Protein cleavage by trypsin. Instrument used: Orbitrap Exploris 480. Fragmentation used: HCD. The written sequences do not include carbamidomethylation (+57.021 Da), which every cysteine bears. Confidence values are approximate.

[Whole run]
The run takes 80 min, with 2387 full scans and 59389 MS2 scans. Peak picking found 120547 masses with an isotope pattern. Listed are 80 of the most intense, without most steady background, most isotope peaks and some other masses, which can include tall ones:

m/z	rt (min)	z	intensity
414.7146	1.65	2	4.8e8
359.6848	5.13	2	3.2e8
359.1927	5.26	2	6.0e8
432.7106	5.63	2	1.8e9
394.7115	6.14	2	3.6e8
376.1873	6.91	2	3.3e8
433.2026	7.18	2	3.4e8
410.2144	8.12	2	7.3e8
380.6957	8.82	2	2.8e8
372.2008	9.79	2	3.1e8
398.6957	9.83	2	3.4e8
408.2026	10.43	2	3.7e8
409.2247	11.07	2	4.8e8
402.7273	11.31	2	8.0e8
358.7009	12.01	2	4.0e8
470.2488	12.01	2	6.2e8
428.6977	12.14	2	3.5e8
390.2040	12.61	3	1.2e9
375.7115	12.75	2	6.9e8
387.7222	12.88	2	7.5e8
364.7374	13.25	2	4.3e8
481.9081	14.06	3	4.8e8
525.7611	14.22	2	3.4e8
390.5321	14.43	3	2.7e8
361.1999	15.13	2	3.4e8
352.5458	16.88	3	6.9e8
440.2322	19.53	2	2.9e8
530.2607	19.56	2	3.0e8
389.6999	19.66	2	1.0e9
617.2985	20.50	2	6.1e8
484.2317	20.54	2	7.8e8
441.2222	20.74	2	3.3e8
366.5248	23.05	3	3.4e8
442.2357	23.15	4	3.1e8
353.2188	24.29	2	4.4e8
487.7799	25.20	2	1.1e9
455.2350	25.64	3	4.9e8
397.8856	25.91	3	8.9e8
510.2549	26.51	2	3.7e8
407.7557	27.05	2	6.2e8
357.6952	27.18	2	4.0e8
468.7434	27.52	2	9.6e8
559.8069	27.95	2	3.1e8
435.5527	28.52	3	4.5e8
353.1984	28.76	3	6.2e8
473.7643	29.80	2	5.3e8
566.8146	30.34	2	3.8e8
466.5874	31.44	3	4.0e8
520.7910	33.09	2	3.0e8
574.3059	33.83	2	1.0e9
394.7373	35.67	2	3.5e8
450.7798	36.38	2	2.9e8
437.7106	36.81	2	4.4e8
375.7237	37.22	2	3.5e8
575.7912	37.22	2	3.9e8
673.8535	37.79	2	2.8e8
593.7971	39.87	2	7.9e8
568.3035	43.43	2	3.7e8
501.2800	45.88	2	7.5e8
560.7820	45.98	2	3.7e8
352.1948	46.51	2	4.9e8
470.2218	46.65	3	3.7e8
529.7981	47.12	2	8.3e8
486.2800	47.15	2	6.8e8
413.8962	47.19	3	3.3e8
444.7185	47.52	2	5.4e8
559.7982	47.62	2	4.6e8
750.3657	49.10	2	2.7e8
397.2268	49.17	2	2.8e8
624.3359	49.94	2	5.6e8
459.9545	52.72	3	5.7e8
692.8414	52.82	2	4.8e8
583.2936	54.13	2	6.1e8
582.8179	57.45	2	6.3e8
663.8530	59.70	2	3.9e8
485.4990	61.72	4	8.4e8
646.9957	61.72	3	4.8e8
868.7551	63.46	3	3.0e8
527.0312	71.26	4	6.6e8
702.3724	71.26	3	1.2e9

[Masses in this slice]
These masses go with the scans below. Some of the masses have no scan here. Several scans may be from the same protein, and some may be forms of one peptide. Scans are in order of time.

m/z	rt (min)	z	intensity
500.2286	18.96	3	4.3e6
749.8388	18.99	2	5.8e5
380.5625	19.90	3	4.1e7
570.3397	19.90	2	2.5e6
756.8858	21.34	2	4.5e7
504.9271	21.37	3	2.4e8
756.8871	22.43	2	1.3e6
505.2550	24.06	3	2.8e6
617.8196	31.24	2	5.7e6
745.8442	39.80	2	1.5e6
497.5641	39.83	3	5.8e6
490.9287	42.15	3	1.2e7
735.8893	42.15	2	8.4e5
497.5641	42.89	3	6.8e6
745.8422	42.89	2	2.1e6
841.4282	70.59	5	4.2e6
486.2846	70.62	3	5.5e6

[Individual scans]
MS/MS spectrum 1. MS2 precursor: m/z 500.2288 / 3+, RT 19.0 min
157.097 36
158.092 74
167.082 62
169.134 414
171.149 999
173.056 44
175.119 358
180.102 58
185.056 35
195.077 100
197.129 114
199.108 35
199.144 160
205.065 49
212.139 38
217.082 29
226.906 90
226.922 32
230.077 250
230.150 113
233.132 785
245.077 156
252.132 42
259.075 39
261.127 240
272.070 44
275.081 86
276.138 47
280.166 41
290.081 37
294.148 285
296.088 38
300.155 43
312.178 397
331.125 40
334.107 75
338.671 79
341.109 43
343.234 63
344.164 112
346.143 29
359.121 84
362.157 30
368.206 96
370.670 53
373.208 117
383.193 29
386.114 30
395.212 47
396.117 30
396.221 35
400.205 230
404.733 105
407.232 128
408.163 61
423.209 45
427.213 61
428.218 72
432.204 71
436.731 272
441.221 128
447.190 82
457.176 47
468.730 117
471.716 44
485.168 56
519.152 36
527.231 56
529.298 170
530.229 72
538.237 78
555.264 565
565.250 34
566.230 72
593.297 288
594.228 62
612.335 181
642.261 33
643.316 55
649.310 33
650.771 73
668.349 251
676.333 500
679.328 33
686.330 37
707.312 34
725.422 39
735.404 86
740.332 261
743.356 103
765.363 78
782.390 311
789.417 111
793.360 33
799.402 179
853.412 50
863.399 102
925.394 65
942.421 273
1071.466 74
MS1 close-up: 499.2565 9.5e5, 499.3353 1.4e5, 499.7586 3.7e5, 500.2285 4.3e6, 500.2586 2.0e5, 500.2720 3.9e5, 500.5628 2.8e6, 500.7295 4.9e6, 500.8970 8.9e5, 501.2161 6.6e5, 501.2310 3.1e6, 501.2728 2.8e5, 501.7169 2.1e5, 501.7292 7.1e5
Best hit: VVGGDECNINEHR
Est. probability: 99%
Next best: none close
Peak assignments:
- 175.12: y1
- 312.18: y2
- 441.22: y3
- 555.26: y4
- 668.35: y5
- 782.39: y6
- 942.42: y7
- 471.72: y7++
- 1071.47: y8
- 650.77: y11++
- 199.14: b2
- 428.22: b5
- 158.09: y1-NH3
- 423.21: y3-H2O
- 538.24: y4-NH3
- 765.36: y6-NH3
- 925.39: y7-NH3
- 527.23: y8-H2O++
- 642.26: y11-NH3++
- 171.15: a2
- 230.08: internal-GGD
- 359.12: internal-GGDE
- 519.15: internal-DECN

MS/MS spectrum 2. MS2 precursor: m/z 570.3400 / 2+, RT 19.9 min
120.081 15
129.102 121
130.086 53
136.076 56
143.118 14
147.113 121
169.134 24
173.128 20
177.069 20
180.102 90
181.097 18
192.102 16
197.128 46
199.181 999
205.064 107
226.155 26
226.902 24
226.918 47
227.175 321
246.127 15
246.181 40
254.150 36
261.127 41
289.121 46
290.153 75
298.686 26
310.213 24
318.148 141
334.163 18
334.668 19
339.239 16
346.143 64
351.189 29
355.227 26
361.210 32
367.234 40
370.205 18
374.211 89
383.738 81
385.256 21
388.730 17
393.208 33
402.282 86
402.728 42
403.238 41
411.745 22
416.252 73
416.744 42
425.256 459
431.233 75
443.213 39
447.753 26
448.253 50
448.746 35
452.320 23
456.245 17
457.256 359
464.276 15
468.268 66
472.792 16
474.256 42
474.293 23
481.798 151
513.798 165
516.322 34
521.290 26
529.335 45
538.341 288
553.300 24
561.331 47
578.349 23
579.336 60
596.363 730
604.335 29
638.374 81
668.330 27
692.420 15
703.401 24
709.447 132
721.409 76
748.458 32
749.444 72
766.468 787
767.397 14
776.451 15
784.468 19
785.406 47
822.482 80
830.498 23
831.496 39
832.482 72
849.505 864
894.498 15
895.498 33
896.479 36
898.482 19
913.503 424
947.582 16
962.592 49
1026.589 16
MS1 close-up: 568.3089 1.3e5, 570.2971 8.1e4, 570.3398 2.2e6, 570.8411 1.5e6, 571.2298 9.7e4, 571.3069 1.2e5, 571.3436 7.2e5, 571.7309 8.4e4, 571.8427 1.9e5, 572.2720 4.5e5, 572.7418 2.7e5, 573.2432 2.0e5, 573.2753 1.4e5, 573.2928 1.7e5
Best hit: LIM[Oxidation]GIGHRVK
Est. probability: 99%
Next best: none close
Peak assignments:
- 147.11: y1
- 246.18: y2
- 402.28: y3
- 596.36: y5
- 298.69: y5++
- 709.45: y6
- 355.23: y6++
- 766.47: y7
- 383.74: y7++
- 913.50: y8
- 457.26: y8++
- 1026.59: y9
- 513.80: y9++
- 227.18: b2
- 374.21: b3
- 431.23: b4
- 894.50: b8
- 447.75: b8++
- 129.10: y1-H2O
- 130.09: y1-NH3
- 385.26: y3-NH3
- 579.34: y5-NH3
- 692.42: y6-NH3
- 749.44: y7-NH3
- 849.51: y8-CH4SO
- 896.48: y8-NH3
- 425.26: y8-CH4SO++
- 448.75: y8-NH3++
- 962.59: y9-CH4SO
- 481.80: y9-CH4SO++
- 310.21: b3-CH4SO
- 367.23: b4-CH4SO
- 830.50: b8-CH4SO
- 199.18: a2
- 403.24: a4
- 538.34: precursor-CH4SO++
- 561.33: precursor-H2O++
- 177.07: internal-M[Oxidation]G-CO
- 205.06: internal-M[Oxidation]G
- 261.13: internal-IM[Oxidation]
- 318.15: internal-IM[Oxidation]G
- 351.19: internal-GHR
- 464.28: internal-IGHR

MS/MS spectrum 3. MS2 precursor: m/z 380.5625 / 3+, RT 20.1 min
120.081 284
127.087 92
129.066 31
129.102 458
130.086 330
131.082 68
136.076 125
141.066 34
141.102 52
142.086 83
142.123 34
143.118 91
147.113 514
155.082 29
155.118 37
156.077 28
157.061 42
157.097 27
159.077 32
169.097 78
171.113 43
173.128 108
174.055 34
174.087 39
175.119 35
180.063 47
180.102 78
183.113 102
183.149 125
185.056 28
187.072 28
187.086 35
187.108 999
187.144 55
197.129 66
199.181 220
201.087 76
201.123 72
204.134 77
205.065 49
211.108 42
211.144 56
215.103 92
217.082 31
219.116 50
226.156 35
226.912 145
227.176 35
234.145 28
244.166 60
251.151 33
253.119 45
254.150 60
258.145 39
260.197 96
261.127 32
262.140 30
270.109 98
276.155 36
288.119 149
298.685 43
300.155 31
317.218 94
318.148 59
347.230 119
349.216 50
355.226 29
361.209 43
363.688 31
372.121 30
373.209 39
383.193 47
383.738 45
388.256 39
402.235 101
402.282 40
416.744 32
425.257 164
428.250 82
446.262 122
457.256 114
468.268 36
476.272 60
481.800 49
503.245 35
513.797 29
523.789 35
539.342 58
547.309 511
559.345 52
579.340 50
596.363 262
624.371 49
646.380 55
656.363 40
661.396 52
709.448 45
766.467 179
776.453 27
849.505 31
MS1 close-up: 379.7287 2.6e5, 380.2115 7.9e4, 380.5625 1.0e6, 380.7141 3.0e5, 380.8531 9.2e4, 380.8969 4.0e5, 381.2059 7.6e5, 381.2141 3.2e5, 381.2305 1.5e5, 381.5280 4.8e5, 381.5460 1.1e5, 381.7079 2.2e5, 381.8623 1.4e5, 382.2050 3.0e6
Same neutral mass as scan 2, in a different charge state and at about the same time. Shared peaks include that scan's y5, y5++, y6, y6++, y7, y7++, y8++ and y9++.
Best hit: LIM[Oxidation]GIGHRVK
Est. probability: 99%
Next best: none close
Peak assignments:
- 147.11: y1
- 402.28: y3
- 539.34: y4
- 596.36: y5
- 298.69: y5++
- 709.45: y6
- 355.23: y6++
- 766.47: y7
- 383.74: y7++
- 457.26: y8++
- 513.80: y9++
- 227.18: b2
- 129.10: y1-H2O
- 130.09: y1-NH3
- 579.34: y5-NH3
- 849.51: y8-CH4SO
- 425.26: y8-CH4SO++
- 481.80: y9-CH4SO++
- 199.18: a2
- 318.15: internal-IM[Oxidation]G

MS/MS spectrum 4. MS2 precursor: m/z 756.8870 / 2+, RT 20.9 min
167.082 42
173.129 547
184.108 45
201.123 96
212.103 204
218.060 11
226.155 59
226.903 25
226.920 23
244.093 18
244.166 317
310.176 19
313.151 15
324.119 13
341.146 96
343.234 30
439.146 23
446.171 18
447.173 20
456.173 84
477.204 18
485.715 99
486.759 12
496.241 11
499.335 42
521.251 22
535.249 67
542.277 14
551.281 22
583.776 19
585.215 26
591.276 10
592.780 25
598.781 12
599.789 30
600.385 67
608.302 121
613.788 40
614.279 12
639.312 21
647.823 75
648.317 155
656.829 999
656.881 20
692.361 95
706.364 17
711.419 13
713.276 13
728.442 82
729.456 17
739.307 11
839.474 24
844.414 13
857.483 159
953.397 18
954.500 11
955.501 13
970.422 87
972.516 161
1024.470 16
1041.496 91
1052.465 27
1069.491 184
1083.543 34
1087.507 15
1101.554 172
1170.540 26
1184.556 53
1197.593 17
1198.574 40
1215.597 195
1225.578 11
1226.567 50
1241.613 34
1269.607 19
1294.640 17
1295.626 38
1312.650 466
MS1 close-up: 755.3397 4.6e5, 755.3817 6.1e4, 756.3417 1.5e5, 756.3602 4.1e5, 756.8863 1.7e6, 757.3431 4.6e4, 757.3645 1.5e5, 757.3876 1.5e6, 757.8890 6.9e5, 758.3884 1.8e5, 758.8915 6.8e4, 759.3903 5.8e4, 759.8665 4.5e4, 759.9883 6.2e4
Best hit: TVPNEDEQTRVPK
Est. probability: 99%
Next best: none close
Peak assignments:
- 244.17: y2
- 343.23: y3
- 499.34: y4
- 600.39: y5
- 728.44: y6
- 857.48: y7
- 972.52: y8
- 486.76: y8++
- 1101.55: y9
- 551.28: y9++
- 1215.60: y10
- 608.30: y10++
- 1312.65: y11
- 656.83: y11++
- 706.36: y12++
- 201.12: b2
- 1170.54: b10
- 1269.61: b11
- 226.16: y2-H2O
- 711.42: y6-NH3
- 839.47: y7-H2O
- 954.50: y8-H2O
- 1083.54: y9-H2O
- 542.28: y9-H2O++
- 1197.59: y10-H2O
- 1198.57: y10-NH3
- 599.79: y10-NH3++
- 1294.64: y11-H2O
- 1295.63: y11-NH3
- 647.82: y11-H2O++
- 648.32: y11-NH3++
- 173.13: a2
- 1241.61: a11
- 184.11: internal-PN-CO
- 212.10: internal-PN
- 244.09: internal-NE
- 341.15: internal-PNE
- 456.17: internal-PNED
- 585.22: internal-PNEDE
- 713.28: internal-PNEDEQ
- 955.50: y8-H2O isotope

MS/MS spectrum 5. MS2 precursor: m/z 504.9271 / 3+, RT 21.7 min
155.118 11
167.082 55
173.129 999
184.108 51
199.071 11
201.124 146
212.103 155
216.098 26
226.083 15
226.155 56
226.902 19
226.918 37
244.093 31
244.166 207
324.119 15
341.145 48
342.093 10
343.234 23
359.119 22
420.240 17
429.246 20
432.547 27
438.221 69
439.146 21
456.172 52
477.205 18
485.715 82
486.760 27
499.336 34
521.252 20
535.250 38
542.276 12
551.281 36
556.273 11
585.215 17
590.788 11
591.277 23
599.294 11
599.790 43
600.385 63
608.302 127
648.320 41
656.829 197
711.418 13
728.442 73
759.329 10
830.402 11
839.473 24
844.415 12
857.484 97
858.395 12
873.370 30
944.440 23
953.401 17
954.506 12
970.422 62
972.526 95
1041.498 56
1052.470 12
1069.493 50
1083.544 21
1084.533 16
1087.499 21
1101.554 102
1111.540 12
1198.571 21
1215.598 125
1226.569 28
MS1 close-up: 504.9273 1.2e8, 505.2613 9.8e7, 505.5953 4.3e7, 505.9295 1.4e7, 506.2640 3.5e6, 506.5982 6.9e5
The same neutral mass as scan 4, at another charge. Recurring here: scan 4's y6, y7, y8++, y9, y9++, y10, y10++ and y11++.
Best hit: TVPNEDEQTRVPK
Est. probability: 99%
Next best: none close
Peak assignments:
- 244.17: y2
- 343.23: y3
- 499.34: y4
- 600.39: y5
- 728.44: y6
- 857.48: y7
- 429.25: y7++
- 486.76: y8++
- 1101.55: y9
- 551.28: y9++
- 1215.60: y10
- 608.30: y10++
- 656.83: y11++
- 438.22: y11+++
- 201.12: b2
- 226.16: y2-H2O
- 711.42: y6-NH3
- 839.47: y7-H2O
- 420.24: y7-H2O++
- 954.51: y8-H2O
- 1083.54: y9-H2O
- 1084.53: y9-NH3
- 542.28: y9-H2O++
- 1198.57: y10-NH3
- 599.29: y10-H2O++
- 599.79: y10-NH3++
- 648.32: y11-NH3++
- 173.13: a2
- 184.11: internal-PN-CO
- 212.10: internal-PN
- 216.10: internal-NE-CO
- 226.08: internal-NE-H2O
- 244.09: internal-NE
- 341.15: internal-PNE
- 359.12: internal-NED
- 456.17: internal-PNED
- 585.22: internal-PNEDE

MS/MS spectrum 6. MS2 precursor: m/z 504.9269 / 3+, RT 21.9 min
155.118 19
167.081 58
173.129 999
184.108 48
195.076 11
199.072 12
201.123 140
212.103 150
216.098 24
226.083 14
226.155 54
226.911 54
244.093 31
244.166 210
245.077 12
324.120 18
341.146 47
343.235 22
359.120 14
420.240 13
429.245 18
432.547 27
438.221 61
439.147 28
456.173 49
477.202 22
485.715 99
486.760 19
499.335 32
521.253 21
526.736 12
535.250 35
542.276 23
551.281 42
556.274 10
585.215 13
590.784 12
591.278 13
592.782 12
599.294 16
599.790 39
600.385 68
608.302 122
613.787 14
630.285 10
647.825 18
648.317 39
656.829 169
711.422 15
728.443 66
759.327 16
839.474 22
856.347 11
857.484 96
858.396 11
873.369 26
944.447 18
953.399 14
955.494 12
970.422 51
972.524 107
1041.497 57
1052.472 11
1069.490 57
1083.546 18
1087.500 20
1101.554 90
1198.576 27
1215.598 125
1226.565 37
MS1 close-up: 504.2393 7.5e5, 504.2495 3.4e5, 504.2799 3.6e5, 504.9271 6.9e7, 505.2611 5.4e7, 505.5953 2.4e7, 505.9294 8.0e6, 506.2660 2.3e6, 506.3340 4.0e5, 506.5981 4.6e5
The same neutral mass as scan 4, at another charge. Recurring here: scan 4's y6, y7, y8++, y9, y9++, y10, y10++ and y11++.
Best hit: TVPNEDEQTRVPK
Est. probability: 99%
Next best: none close
Peak assignments:
- 244.17: y2
- 343.24: y3
- 499.34: y4
- 600.39: y5
- 728.44: y6
- 857.48: y7
- 429.25: y7++
- 486.76: y8++
- 1101.55: y9
- 551.28: y9++
- 1215.60: y10
- 608.30: y10++
- 656.83: y11++
- 438.22: y11+++
- 201.12: b2
- 226.16: y2-H2O
- 711.42: y6-NH3
- 839.47: y7-H2O
- 420.24: y7-H2O++
- 955.49: y8-NH3
- 1083.55: y9-H2O
- 542.28: y9-H2O++
- 1198.58: y10-NH3
- 599.29: y10-H2O++
- 599.79: y10-NH3++
- 647.83: y11-H2O++
- 648.32: y11-NH3++
- 173.13: a2
- 184.11: internal-PN-CO
- 212.10: internal-PN
- 216.10: internal-NE-CO
- 226.08: internal-NE-H2O
- 244.09: internal-NE
- 245.08: internal-ED
- 341.15: internal-PNE
- 359.12: internal-NED
- 456.17: internal-PNED
- 585.22: internal-PNEDE

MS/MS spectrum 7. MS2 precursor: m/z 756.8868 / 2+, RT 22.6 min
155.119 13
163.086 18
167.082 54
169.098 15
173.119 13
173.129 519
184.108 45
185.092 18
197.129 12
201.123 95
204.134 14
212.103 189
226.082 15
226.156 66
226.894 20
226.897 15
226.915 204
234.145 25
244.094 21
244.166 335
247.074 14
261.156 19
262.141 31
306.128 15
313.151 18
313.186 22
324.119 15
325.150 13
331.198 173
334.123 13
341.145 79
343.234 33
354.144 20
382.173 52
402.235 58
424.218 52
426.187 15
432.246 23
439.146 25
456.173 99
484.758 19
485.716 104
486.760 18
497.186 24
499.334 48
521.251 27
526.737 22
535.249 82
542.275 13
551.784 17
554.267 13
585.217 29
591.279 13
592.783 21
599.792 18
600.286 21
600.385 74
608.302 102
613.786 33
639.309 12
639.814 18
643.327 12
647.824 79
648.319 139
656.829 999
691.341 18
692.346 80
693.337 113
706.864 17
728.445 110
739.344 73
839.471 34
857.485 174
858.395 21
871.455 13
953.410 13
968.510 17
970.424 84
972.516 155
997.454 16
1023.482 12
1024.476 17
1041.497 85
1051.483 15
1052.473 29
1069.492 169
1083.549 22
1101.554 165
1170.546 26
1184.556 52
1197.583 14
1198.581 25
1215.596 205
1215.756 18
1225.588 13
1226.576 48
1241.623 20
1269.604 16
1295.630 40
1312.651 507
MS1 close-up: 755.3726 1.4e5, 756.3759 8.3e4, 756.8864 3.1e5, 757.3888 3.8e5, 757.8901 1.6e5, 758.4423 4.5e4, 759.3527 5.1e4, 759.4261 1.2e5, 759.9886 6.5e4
Same neutral mass as scan 6, in a different charge state. Recurring here: scan 6's y5, y6, y7, y8++, y9, y10, y10++ and y11++.
Best hit: TVPNEDEQTRVPK
Est. probability: 99%
Next best: none close
Peak assignments:
- 244.17: y2
- 343.23: y3
- 499.33: y4
- 600.39: y5
- 728.45: y6
- 857.49: y7
- 972.52: y8
- 486.76: y8++
- 1101.55: y9
- 1215.60: y10
- 608.30: y10++
- 1312.65: y11
- 656.83: y11++
- 201.12: b2
- 1170.55: b10
- 1269.60: b11
- 226.16: y2-H2O
- 839.47: y7-H2O
- 1083.55: y9-H2O
- 542.28: y9-H2O++
- 1197.58: y10-H2O
- 1198.58: y10-NH3
- 599.79: y10-NH3++
- 1295.63: y11-NH3
- 647.82: y11-H2O++
- 648.32: y11-NH3++
- 173.13: a2
- 184.11: internal-PN-CO
- 197.13: internal-VP
- 212.10: internal-PN
- 226.08: internal-NE-H2O
- 244.09: internal-NE
- 341.15: internal-PNE
- 456.17: internal-PNED
- 585.22: internal-PNEDE

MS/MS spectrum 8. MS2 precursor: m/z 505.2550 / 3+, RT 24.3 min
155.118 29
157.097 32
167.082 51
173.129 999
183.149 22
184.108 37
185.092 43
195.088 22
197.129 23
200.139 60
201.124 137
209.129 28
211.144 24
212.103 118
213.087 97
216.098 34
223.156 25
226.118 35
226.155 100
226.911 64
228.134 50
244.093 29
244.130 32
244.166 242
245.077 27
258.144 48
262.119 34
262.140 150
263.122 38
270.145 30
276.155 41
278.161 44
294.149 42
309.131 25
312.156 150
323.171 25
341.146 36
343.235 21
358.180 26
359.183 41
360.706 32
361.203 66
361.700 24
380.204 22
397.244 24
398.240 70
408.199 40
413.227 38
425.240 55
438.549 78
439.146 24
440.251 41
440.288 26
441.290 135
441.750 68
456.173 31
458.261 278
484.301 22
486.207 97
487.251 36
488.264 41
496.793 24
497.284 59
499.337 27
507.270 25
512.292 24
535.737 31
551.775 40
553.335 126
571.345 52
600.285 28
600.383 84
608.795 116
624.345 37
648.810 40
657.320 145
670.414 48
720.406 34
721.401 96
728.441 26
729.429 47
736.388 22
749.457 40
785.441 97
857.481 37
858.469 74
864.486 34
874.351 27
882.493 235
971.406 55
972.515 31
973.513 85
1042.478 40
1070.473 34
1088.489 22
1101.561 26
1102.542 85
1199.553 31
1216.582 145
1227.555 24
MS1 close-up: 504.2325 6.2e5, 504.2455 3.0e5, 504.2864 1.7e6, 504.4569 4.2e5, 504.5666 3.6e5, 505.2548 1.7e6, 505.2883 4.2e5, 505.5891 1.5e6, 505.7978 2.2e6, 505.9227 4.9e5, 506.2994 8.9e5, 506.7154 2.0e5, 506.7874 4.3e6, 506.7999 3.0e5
Relative to scan 5, this peptide measures about 0.98 Da heavier. Recurring here: that scan's b2, y2, y3, y4 and y5. Moved by the same mass, divided by the ion's charge: that scan's y6 to 729.43, y7 to 858.47, y8++ to 487.25, y9 to 1102.54, y9++ to 551.78.
Best hit: TVPNEDEQ[Deamidated]TRVPK
Est. probability: 98%
Next best: none close
Peak assignments:
- 244.17: y2
- 343.24: y3
- 499.34: y4
- 600.38: y5
- 729.43: y6
- 858.47: y7
- 487.25: y8++
- 1102.54: y9
- 551.78: y9++
- 1216.58: y10
- 608.80: y10++
- 657.32: y11++
- 438.55: y11+++
- 201.12: b2
- 226.16: y2-H2O
- 1199.55: y10-NH3
- 600.29: y10-NH3++
- 648.81: y11-NH3++
- 173.13: a2
- 341.15: internal-PNE
- 456.17: internal-PNED

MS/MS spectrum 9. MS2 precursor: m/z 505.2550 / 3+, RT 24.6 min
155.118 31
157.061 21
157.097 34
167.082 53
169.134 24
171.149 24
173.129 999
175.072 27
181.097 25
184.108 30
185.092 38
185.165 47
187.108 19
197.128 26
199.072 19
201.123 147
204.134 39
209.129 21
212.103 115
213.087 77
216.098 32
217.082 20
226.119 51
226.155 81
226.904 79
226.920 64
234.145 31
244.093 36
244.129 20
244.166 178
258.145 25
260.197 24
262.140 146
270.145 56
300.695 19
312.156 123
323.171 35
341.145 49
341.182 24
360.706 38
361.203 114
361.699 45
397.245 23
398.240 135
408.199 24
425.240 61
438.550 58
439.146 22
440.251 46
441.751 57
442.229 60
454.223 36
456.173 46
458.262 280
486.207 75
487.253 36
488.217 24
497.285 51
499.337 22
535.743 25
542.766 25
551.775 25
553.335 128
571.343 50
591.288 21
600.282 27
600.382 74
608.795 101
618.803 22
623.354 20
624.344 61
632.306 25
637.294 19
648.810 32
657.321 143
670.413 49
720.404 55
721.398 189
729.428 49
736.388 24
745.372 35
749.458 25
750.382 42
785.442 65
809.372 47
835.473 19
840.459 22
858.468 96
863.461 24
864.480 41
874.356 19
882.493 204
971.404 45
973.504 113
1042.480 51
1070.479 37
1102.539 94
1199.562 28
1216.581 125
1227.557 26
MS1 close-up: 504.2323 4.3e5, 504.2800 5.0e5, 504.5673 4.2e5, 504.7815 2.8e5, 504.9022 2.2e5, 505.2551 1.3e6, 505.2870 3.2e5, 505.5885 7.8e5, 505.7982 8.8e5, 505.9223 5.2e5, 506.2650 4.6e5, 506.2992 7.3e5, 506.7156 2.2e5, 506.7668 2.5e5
Same precursor as scan 8 and at about the same time. Shared peaks include scan 8's y7, y8++, y9, y9++, y10, y10++, y11++ and y11+++.
Best hit: TVPNEDEQ[Deamidated]TRVPK
Est. probability: 99%
Next best: none close
Peak assignments:
- 244.17: y2
- 499.34: y4
- 600.38: y5
- 300.70: y5++
- 729.43: y6
- 858.47: y7
- 973.50: y8
- 487.25: y8++
- 1102.54: y9
- 551.78: y9++
- 1216.58: y10
- 608.80: y10++
- 657.32: y11++
- 438.55: y11+++
- 201.12: b2
- 226.16: y2-H2O
- 840.46: y7-H2O
- 542.77: y9-H2O++
- 1199.56: y10-NH3
- 600.28: y10-NH3++
- 648.81: y11-NH3++
- 173.13: a2
- 341.15: internal-PNE
- 456.17: internal-PNED

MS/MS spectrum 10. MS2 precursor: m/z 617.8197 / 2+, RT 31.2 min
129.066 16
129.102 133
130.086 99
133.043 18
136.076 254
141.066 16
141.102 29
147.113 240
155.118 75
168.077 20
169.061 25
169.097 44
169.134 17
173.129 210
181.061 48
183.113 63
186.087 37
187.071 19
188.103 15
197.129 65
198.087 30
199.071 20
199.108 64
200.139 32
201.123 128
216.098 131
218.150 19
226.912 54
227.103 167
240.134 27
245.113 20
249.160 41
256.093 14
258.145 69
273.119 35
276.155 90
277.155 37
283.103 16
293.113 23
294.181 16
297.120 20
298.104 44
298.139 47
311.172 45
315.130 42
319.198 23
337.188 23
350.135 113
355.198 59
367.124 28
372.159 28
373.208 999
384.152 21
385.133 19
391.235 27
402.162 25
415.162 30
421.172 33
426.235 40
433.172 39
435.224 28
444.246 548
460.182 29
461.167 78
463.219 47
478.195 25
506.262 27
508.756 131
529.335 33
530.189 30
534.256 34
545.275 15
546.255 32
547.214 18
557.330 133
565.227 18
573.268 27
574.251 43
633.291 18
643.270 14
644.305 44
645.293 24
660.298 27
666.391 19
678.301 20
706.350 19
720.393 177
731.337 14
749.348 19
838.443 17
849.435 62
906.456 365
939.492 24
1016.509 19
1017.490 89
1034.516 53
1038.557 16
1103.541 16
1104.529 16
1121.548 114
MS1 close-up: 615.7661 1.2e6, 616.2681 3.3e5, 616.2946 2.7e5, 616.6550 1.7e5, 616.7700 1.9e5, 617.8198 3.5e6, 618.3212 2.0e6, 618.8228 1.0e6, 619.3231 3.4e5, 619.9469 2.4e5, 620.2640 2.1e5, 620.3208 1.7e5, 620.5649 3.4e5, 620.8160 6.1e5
Best hit: LSQGEYIAPEK
Est. probability: 99%
Next best: none close
Peak assignments:
- 147.11: y1
- 276.16: y2
- 373.21: y3
- 444.25: y4
- 557.33: y5
- 720.39: y6
- 849.44: y7
- 906.46: y8
- 1034.52: y9
- 1121.55: y10
- 201.12: b2
- 129.10: y1-H2O
- 130.09: y1-NH3
- 258.15: y2-H2O
- 355.20: y3-H2O
- 426.24: y4-H2O
- 1016.51: y9-H2O
- 1017.49: y9-NH3
- 508.76: y9-H2O++
- 1103.54: y10-H2O
- 1104.53: y10-NH3
- 183.11: b2-H2O
- 311.17: b3-H2O
- 660.30: b6-H2O
- 173.13: a2
- 141.10: internal-AP-CO
- 169.06: internal-GE-H2O
- 169.10: internal-AP
- 186.09: internal-QG
- 187.07: internal-GE
- 188.10: internal-SQ-CO
- 198.09: internal-SQ-H2O
- 199.11: internal-PE-CO
- 216.10: internal-SQ
- 227.10: internal-PE
- 249.16: internal-YI-CO
- 273.12: internal-SQG
- 277.16: internal-YI
- 293.11: internal-EY
- 297.12: internal-QGE-H2O
- 298.14: internal-APE
- 315.13: internal-QGE
- 350.14: internal-GEY
- 402.16: internal-SQGE
- 463.22: internal-GEYI
- 478.20: internal-QGEY
- 136.08: imm Y

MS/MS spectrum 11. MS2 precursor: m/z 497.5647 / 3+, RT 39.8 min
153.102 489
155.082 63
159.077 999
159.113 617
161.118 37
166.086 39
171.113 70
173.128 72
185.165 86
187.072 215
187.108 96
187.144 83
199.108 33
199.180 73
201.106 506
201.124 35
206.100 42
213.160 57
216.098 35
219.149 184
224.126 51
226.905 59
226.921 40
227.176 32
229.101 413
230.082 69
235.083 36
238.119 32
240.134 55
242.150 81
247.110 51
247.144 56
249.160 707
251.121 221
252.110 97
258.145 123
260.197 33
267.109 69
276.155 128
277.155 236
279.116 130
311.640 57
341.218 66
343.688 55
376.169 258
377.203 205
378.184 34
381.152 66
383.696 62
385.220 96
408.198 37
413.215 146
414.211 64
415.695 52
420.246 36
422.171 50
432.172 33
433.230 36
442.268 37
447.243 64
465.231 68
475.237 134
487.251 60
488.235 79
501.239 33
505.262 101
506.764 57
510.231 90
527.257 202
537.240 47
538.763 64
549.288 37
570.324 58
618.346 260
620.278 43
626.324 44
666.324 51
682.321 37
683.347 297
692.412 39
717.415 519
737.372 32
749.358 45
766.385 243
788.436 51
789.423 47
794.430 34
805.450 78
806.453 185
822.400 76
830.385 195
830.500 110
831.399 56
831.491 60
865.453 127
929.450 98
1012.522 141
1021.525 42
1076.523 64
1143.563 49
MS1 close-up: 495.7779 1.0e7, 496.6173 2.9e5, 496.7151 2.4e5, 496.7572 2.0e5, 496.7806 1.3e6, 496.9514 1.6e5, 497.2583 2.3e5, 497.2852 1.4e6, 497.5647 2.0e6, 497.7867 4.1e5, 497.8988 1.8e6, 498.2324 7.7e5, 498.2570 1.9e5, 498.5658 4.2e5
Best hit: DAPMFVM[Oxidation]GVNHEK
Est. probability: 99%
Next best: none close
Peak assignments:
- 276.16: y2
- 413.22: y3
- 527.26: y4
- 626.32: y5
- 683.35: y6
- 830.39: y7
- 415.70: y7++
- 929.45: y8
- 465.23: y8++
- 1076.52: y9
- 538.76: y9++
- 187.07: b2
- 258.15: y2-H2O
- 510.23: y4-NH3
- 666.32: y6-NH3
- 766.39: y7-CH4SO
- 383.70: y7-CH4SO++
- 865.45: y8-CH4SO
- 433.23: y8-CH4SO++
- 1012.52: y9-CH4SO
- 506.76: y9-CH4SO++
- 1143.56: y10-CH4SO
- 159.08: a2
- 376.17: internal-PMF
- 378.18: internal-MFV
- 381.15: internal-NHE
- 408.20: internal-GVNH
- 475.24: internal-PMFV

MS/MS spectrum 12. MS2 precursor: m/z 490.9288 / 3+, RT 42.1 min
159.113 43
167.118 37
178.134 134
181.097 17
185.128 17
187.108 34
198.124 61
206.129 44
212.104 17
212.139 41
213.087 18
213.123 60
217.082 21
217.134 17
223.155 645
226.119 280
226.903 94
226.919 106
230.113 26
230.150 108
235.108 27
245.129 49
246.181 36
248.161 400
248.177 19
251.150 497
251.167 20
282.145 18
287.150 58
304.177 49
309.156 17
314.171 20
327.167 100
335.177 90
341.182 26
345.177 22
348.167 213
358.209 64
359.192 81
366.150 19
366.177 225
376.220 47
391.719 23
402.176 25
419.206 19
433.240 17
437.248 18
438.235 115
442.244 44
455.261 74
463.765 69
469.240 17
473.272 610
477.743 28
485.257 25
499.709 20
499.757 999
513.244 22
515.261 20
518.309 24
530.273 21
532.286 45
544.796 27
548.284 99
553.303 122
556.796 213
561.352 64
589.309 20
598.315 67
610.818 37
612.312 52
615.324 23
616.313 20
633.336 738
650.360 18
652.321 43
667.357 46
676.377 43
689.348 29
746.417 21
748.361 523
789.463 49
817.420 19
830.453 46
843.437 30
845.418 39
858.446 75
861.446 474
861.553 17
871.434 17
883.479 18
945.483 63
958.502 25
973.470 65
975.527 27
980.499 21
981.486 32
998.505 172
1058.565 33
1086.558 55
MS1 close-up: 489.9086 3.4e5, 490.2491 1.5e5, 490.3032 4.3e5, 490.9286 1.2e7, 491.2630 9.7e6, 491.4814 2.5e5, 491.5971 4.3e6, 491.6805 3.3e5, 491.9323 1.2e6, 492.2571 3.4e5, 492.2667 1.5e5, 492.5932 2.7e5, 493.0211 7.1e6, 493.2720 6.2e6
Best hit: HLDFRITDPQTK
Est. probability: 99%
Next best: none close
Peak assignments:
- 248.16: y2
- 376.22: y3
- 473.27: y4
- 689.35: y6
- 345.18: y6++
- 553.30: y9++
- 610.82: y10++
- 667.36: y11++
- 251.15: b2
- 366.18: b3
- 513.24: b4
- 335.18: b5++
- 391.72: b6++
- 883.48: b7
- 442.24: b7++
- 998.51: b8
- 499.76: b8++
- 548.28: b9++
- 612.31: b10++
- 230.15: y2-H2O
- 358.21: y3-H2O
- 359.19: y3-NH3
- 455.26: y4-H2O
- 544.80: y9-NH3++
- 348.17: b3-H2O
- 652.32: b5-NH3
- 433.24: b7-H2O++
- 980.50: b8-H2O
- 981.49: b8-NH3
- 223.16: a2
- 485.26: precursor-NH3+++
- 198.12: internal-PQ-CO
- 212.10: internal-QT-H2O
- 213.09: internal-DP
- 217.08: internal-TD
- 226.12: internal-PQ
- 230.11: internal-QT
- 304.18: internal-FR
- 309.16: internal-PQT-H2O
- 327.17: internal-PQT
- 419.21: internal-DFR
- 518.31: internal-FRIT
- 532.29: internal-LDFR

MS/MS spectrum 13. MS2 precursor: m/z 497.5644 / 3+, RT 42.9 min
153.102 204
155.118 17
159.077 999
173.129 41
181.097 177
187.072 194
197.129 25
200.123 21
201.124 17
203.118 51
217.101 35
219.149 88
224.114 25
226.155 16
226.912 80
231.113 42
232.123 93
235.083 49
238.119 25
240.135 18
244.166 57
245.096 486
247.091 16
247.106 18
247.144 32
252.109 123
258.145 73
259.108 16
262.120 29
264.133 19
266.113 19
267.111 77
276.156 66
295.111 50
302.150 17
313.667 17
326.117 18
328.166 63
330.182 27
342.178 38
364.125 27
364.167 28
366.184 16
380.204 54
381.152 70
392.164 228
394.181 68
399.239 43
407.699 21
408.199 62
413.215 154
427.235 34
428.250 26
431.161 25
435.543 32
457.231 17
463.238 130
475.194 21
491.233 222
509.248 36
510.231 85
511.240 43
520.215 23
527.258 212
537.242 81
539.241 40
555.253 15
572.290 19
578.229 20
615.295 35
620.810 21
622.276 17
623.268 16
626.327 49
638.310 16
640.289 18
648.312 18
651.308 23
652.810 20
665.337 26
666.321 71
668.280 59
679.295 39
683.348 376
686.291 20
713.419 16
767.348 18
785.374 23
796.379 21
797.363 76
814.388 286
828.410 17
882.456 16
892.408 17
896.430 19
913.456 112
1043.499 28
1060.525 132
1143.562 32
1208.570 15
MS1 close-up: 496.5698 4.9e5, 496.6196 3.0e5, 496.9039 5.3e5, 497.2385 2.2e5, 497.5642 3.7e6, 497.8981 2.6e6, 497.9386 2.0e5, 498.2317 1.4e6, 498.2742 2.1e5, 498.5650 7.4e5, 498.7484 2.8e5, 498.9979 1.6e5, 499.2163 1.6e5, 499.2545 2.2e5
The same precursor as scan 11, but 3 min later. A modification may sit on another residue here, which would move the fragments between the two sites. The peaks in common include scan 11's b2, y2, y3, y4, y5 and y6.
Best hit: DAPM[Oxidation]FVMGVNHEK
Est. probability: 98%
Next best: none close
Peak assignments:
- 276.16: y2
- 413.22: y3
- 527.26: y4
- 264.13: y4++
- 626.33: y5
- 313.67: y5++
- 683.35: y6
- 342.18: y6++
- 814.39: y7
- 407.70: y7++
- 913.46: y8
- 457.23: y8++
- 1060.53: y9
- 652.81: y11++
- 435.54: y11+++
- 187.07: b2
- 431.16: b4
- 578.23: b5
- 258.15: y2-H2O
- 509.25: y4-H2O
- 510.23: y4-NH3
- 665.34: y6-H2O
- 666.32: y6-NH3
- 796.38: y7-H2O
- 797.36: y7-NH3
- 896.43: y8-NH3
- 1043.50: y9-NH3
- 1143.56: y10-CH4SO
- 620.81: y11-CH4SO++
- 266.11: b3-H2O
- 159.08: a2
- 217.10: internal-PM[Oxidation]-CO
- 219.15: internal-FV-CO
- 224.11: internal-NH-CO
- 245.10: internal-PM[Oxidation]
- 247.14: internal-FV
- 252.11: internal-NH
- 267.11: internal-HE
- 295.11: internal-M[Oxidation]F
- 381.15: internal-NHE
- 392.16: internal-PM[Oxidation]F
- 394.18: internal-M[Oxidation]FV
- 408.20: internal-GVNH
- 491.23: internal-PM[Oxidation]FV
- 622.28: internal-PM[Oxidation]FVM
- 679.30: internal-PM[Oxidation]FVMG

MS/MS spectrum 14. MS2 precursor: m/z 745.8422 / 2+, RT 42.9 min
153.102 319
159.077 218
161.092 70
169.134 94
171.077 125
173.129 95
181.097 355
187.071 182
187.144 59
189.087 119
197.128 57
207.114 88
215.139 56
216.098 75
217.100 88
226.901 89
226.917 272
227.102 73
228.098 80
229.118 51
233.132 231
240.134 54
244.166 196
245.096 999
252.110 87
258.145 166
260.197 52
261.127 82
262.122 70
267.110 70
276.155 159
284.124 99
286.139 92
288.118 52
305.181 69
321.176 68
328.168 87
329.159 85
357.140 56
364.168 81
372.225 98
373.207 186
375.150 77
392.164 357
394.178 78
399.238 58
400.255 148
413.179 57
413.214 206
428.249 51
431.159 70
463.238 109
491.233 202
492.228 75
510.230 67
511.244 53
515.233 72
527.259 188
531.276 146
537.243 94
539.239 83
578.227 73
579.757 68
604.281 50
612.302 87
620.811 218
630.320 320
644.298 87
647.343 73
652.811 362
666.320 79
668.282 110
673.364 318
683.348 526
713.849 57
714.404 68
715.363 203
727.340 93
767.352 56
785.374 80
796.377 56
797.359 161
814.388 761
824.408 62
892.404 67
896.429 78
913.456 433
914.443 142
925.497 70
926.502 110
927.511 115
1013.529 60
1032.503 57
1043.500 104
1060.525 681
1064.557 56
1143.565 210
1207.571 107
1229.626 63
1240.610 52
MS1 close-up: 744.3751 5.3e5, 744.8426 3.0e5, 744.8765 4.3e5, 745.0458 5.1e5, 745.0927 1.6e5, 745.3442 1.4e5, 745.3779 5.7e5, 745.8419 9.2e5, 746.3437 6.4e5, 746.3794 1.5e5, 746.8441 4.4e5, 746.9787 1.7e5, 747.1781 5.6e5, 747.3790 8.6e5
Same neutral mass as scan 13, at another charge and at about the same time. Shared peaks include that scan's y2, y3, y4, y6, y7, y8, y9 and y11++.
Best hit: DAPM[Oxidation]FVMGVNHEK
Est. probability: 99%
Next best: none close
Peak assignments:
- 276.16: y2
- 413.21: y3
- 527.26: y4
- 683.35: y6
- 814.39: y7
- 913.46: y8
- 1060.53: y9
- 1207.57: y10
- 604.28: y10++
- 652.81: y11++
- 187.07: b2
- 284.12: b3
- 431.16: b4
- 578.23: b5
- 258.15: y2-H2O
- 510.23: y4-NH3
- 666.32: y6-NH3
- 796.38: y7-H2O
- 797.36: y7-NH3
- 896.43: y8-NH3
- 1043.50: y9-NH3
- 1143.57: y10-CH4SO
- 1240.61: y11-CH4SO
- 620.81: y11-CH4SO++
- 644.30: y11-NH3++
- 159.08: a2
- 392.16: internal-PM[Oxidation]F
- 394.18: internal-M[Oxidation]FV
- 491.23: internal-PM[Oxidation]FV

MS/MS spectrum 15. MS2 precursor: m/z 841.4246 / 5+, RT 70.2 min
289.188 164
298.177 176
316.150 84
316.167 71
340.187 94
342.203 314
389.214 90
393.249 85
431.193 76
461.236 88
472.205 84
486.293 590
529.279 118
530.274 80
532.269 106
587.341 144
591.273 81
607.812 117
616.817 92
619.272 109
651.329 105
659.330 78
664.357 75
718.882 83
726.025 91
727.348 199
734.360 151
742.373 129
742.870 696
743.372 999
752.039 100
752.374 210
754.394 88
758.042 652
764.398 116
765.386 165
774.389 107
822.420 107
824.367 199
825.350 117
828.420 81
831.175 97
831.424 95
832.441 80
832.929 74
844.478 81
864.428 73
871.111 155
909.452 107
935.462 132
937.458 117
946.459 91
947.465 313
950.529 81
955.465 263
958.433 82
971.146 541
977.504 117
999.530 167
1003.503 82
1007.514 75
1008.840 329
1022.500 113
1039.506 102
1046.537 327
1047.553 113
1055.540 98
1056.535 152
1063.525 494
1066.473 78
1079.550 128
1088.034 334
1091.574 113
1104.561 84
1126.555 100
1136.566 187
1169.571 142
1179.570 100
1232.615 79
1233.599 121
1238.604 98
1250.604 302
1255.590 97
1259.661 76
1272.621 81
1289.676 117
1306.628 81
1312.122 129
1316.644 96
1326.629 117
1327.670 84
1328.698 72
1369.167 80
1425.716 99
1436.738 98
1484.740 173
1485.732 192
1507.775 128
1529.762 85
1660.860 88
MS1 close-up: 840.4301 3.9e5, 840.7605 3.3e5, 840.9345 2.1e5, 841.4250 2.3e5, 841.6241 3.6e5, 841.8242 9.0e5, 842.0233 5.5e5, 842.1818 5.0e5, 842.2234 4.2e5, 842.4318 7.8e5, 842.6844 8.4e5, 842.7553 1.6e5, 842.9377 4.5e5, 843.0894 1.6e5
Best hit: LDSPVSNSEHIAPLSLPSSPPSVGSVCHIM[Oxidation]GW[Trp->Kynurenin]GSITPIEK
Est. probability: 40%
Next best: something unlisted, probability 60%
Peak assignments:
- 486.29: y4
- 587.34: y5
- 844.48: y8
- 1091.57: y10
- 1238.60: y11
- 946.46: y17++
- 1039.51: y19++
- 1088.03: y20++
- 1136.57: y21++
- 758.04: y21+++
- 1008.84: y29+++
- 1046.54: y30+++
- 316.15: b3
- 1066.47: b10
- 1179.57: b11
- 1250.60: b12
- 774.39: b15++
- 1660.86: b16
- 342.20: y6-NH3++
- 937.46: y17-H2O++
- 1007.51: y19-CH4SO++
- 1104.56: y21-CH4SO++
- 1529.76: b15-H2O
- 765.39: b15-H2O++
- 822.42: b16-NH3++
- 298.18: internal-PLS
- 340.19: internal-PIE

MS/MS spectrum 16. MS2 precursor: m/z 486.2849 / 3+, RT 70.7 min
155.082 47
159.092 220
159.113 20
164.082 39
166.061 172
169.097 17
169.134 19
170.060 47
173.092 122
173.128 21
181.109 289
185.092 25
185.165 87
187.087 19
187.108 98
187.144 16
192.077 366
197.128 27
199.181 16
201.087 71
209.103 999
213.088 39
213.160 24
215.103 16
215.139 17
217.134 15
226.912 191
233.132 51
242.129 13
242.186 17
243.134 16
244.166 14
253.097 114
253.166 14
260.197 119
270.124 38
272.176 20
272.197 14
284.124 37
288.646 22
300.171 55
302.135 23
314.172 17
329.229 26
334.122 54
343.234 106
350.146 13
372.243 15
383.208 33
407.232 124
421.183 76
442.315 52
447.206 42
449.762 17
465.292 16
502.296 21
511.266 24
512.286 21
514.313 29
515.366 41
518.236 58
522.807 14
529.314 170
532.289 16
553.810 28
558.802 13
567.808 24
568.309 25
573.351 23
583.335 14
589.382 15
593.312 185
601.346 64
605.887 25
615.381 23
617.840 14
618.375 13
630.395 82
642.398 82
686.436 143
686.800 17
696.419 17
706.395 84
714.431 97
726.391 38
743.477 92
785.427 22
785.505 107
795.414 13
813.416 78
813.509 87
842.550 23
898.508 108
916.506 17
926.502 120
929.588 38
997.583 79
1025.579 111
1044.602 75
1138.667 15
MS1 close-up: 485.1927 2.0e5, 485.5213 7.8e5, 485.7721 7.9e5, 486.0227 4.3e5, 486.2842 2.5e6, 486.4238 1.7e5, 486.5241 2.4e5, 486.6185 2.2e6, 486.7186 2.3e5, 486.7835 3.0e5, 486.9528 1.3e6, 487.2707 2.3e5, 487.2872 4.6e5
Best hit: AELVDSVLDIVRK
Est. probability: 90%
Next best: none close
Peak assignments:
- 515.37: y4
- 630.40: y5
- 743.48: y6
- 372.24: y6++
- 842.55: y7
- 929.59: y8
- 465.29: y8++
- 1044.60: y9
- 522.81: y9++
- 201.09: b2
- 314.17: b3
- 173.09: a2

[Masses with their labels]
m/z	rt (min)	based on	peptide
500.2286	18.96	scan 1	VVGGDECNINEHR
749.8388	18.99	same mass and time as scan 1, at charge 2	VVGGDECNINEHR
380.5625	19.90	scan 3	LIM[Oxidation]GIGHRVK
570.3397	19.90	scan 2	LIM[Oxidation]GIGHRVK
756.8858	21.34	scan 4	TVPNEDEQTRVPK
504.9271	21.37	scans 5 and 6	TVPNEDEQTRVPK
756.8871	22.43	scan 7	TVPNEDEQTRVPK
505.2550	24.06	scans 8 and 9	TVPNEDEQ[Deamidated]TRVPK
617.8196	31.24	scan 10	LSQGEYIAPEK
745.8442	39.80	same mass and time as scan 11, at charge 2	DAPMFVM[Oxidation]GVNHEK
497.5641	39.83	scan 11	DAPMFVM[Oxidation]GVNHEK
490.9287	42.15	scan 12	HLDFRITDPQTK
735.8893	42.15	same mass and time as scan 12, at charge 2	HLDFRITDPQTK
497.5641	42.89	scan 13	DAPM[Oxidation]FVMGVNHEK
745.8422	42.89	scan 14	DAPM[Oxidation]FVMGVNHEK
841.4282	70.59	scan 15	LDSPVSNSEHIAPLSLPSSPPSVGSVCHIM[Oxidation]GW[Trp->Kynurenin]GSITPIEK (only a guess)
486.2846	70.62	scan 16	AELVDSVLDIVRK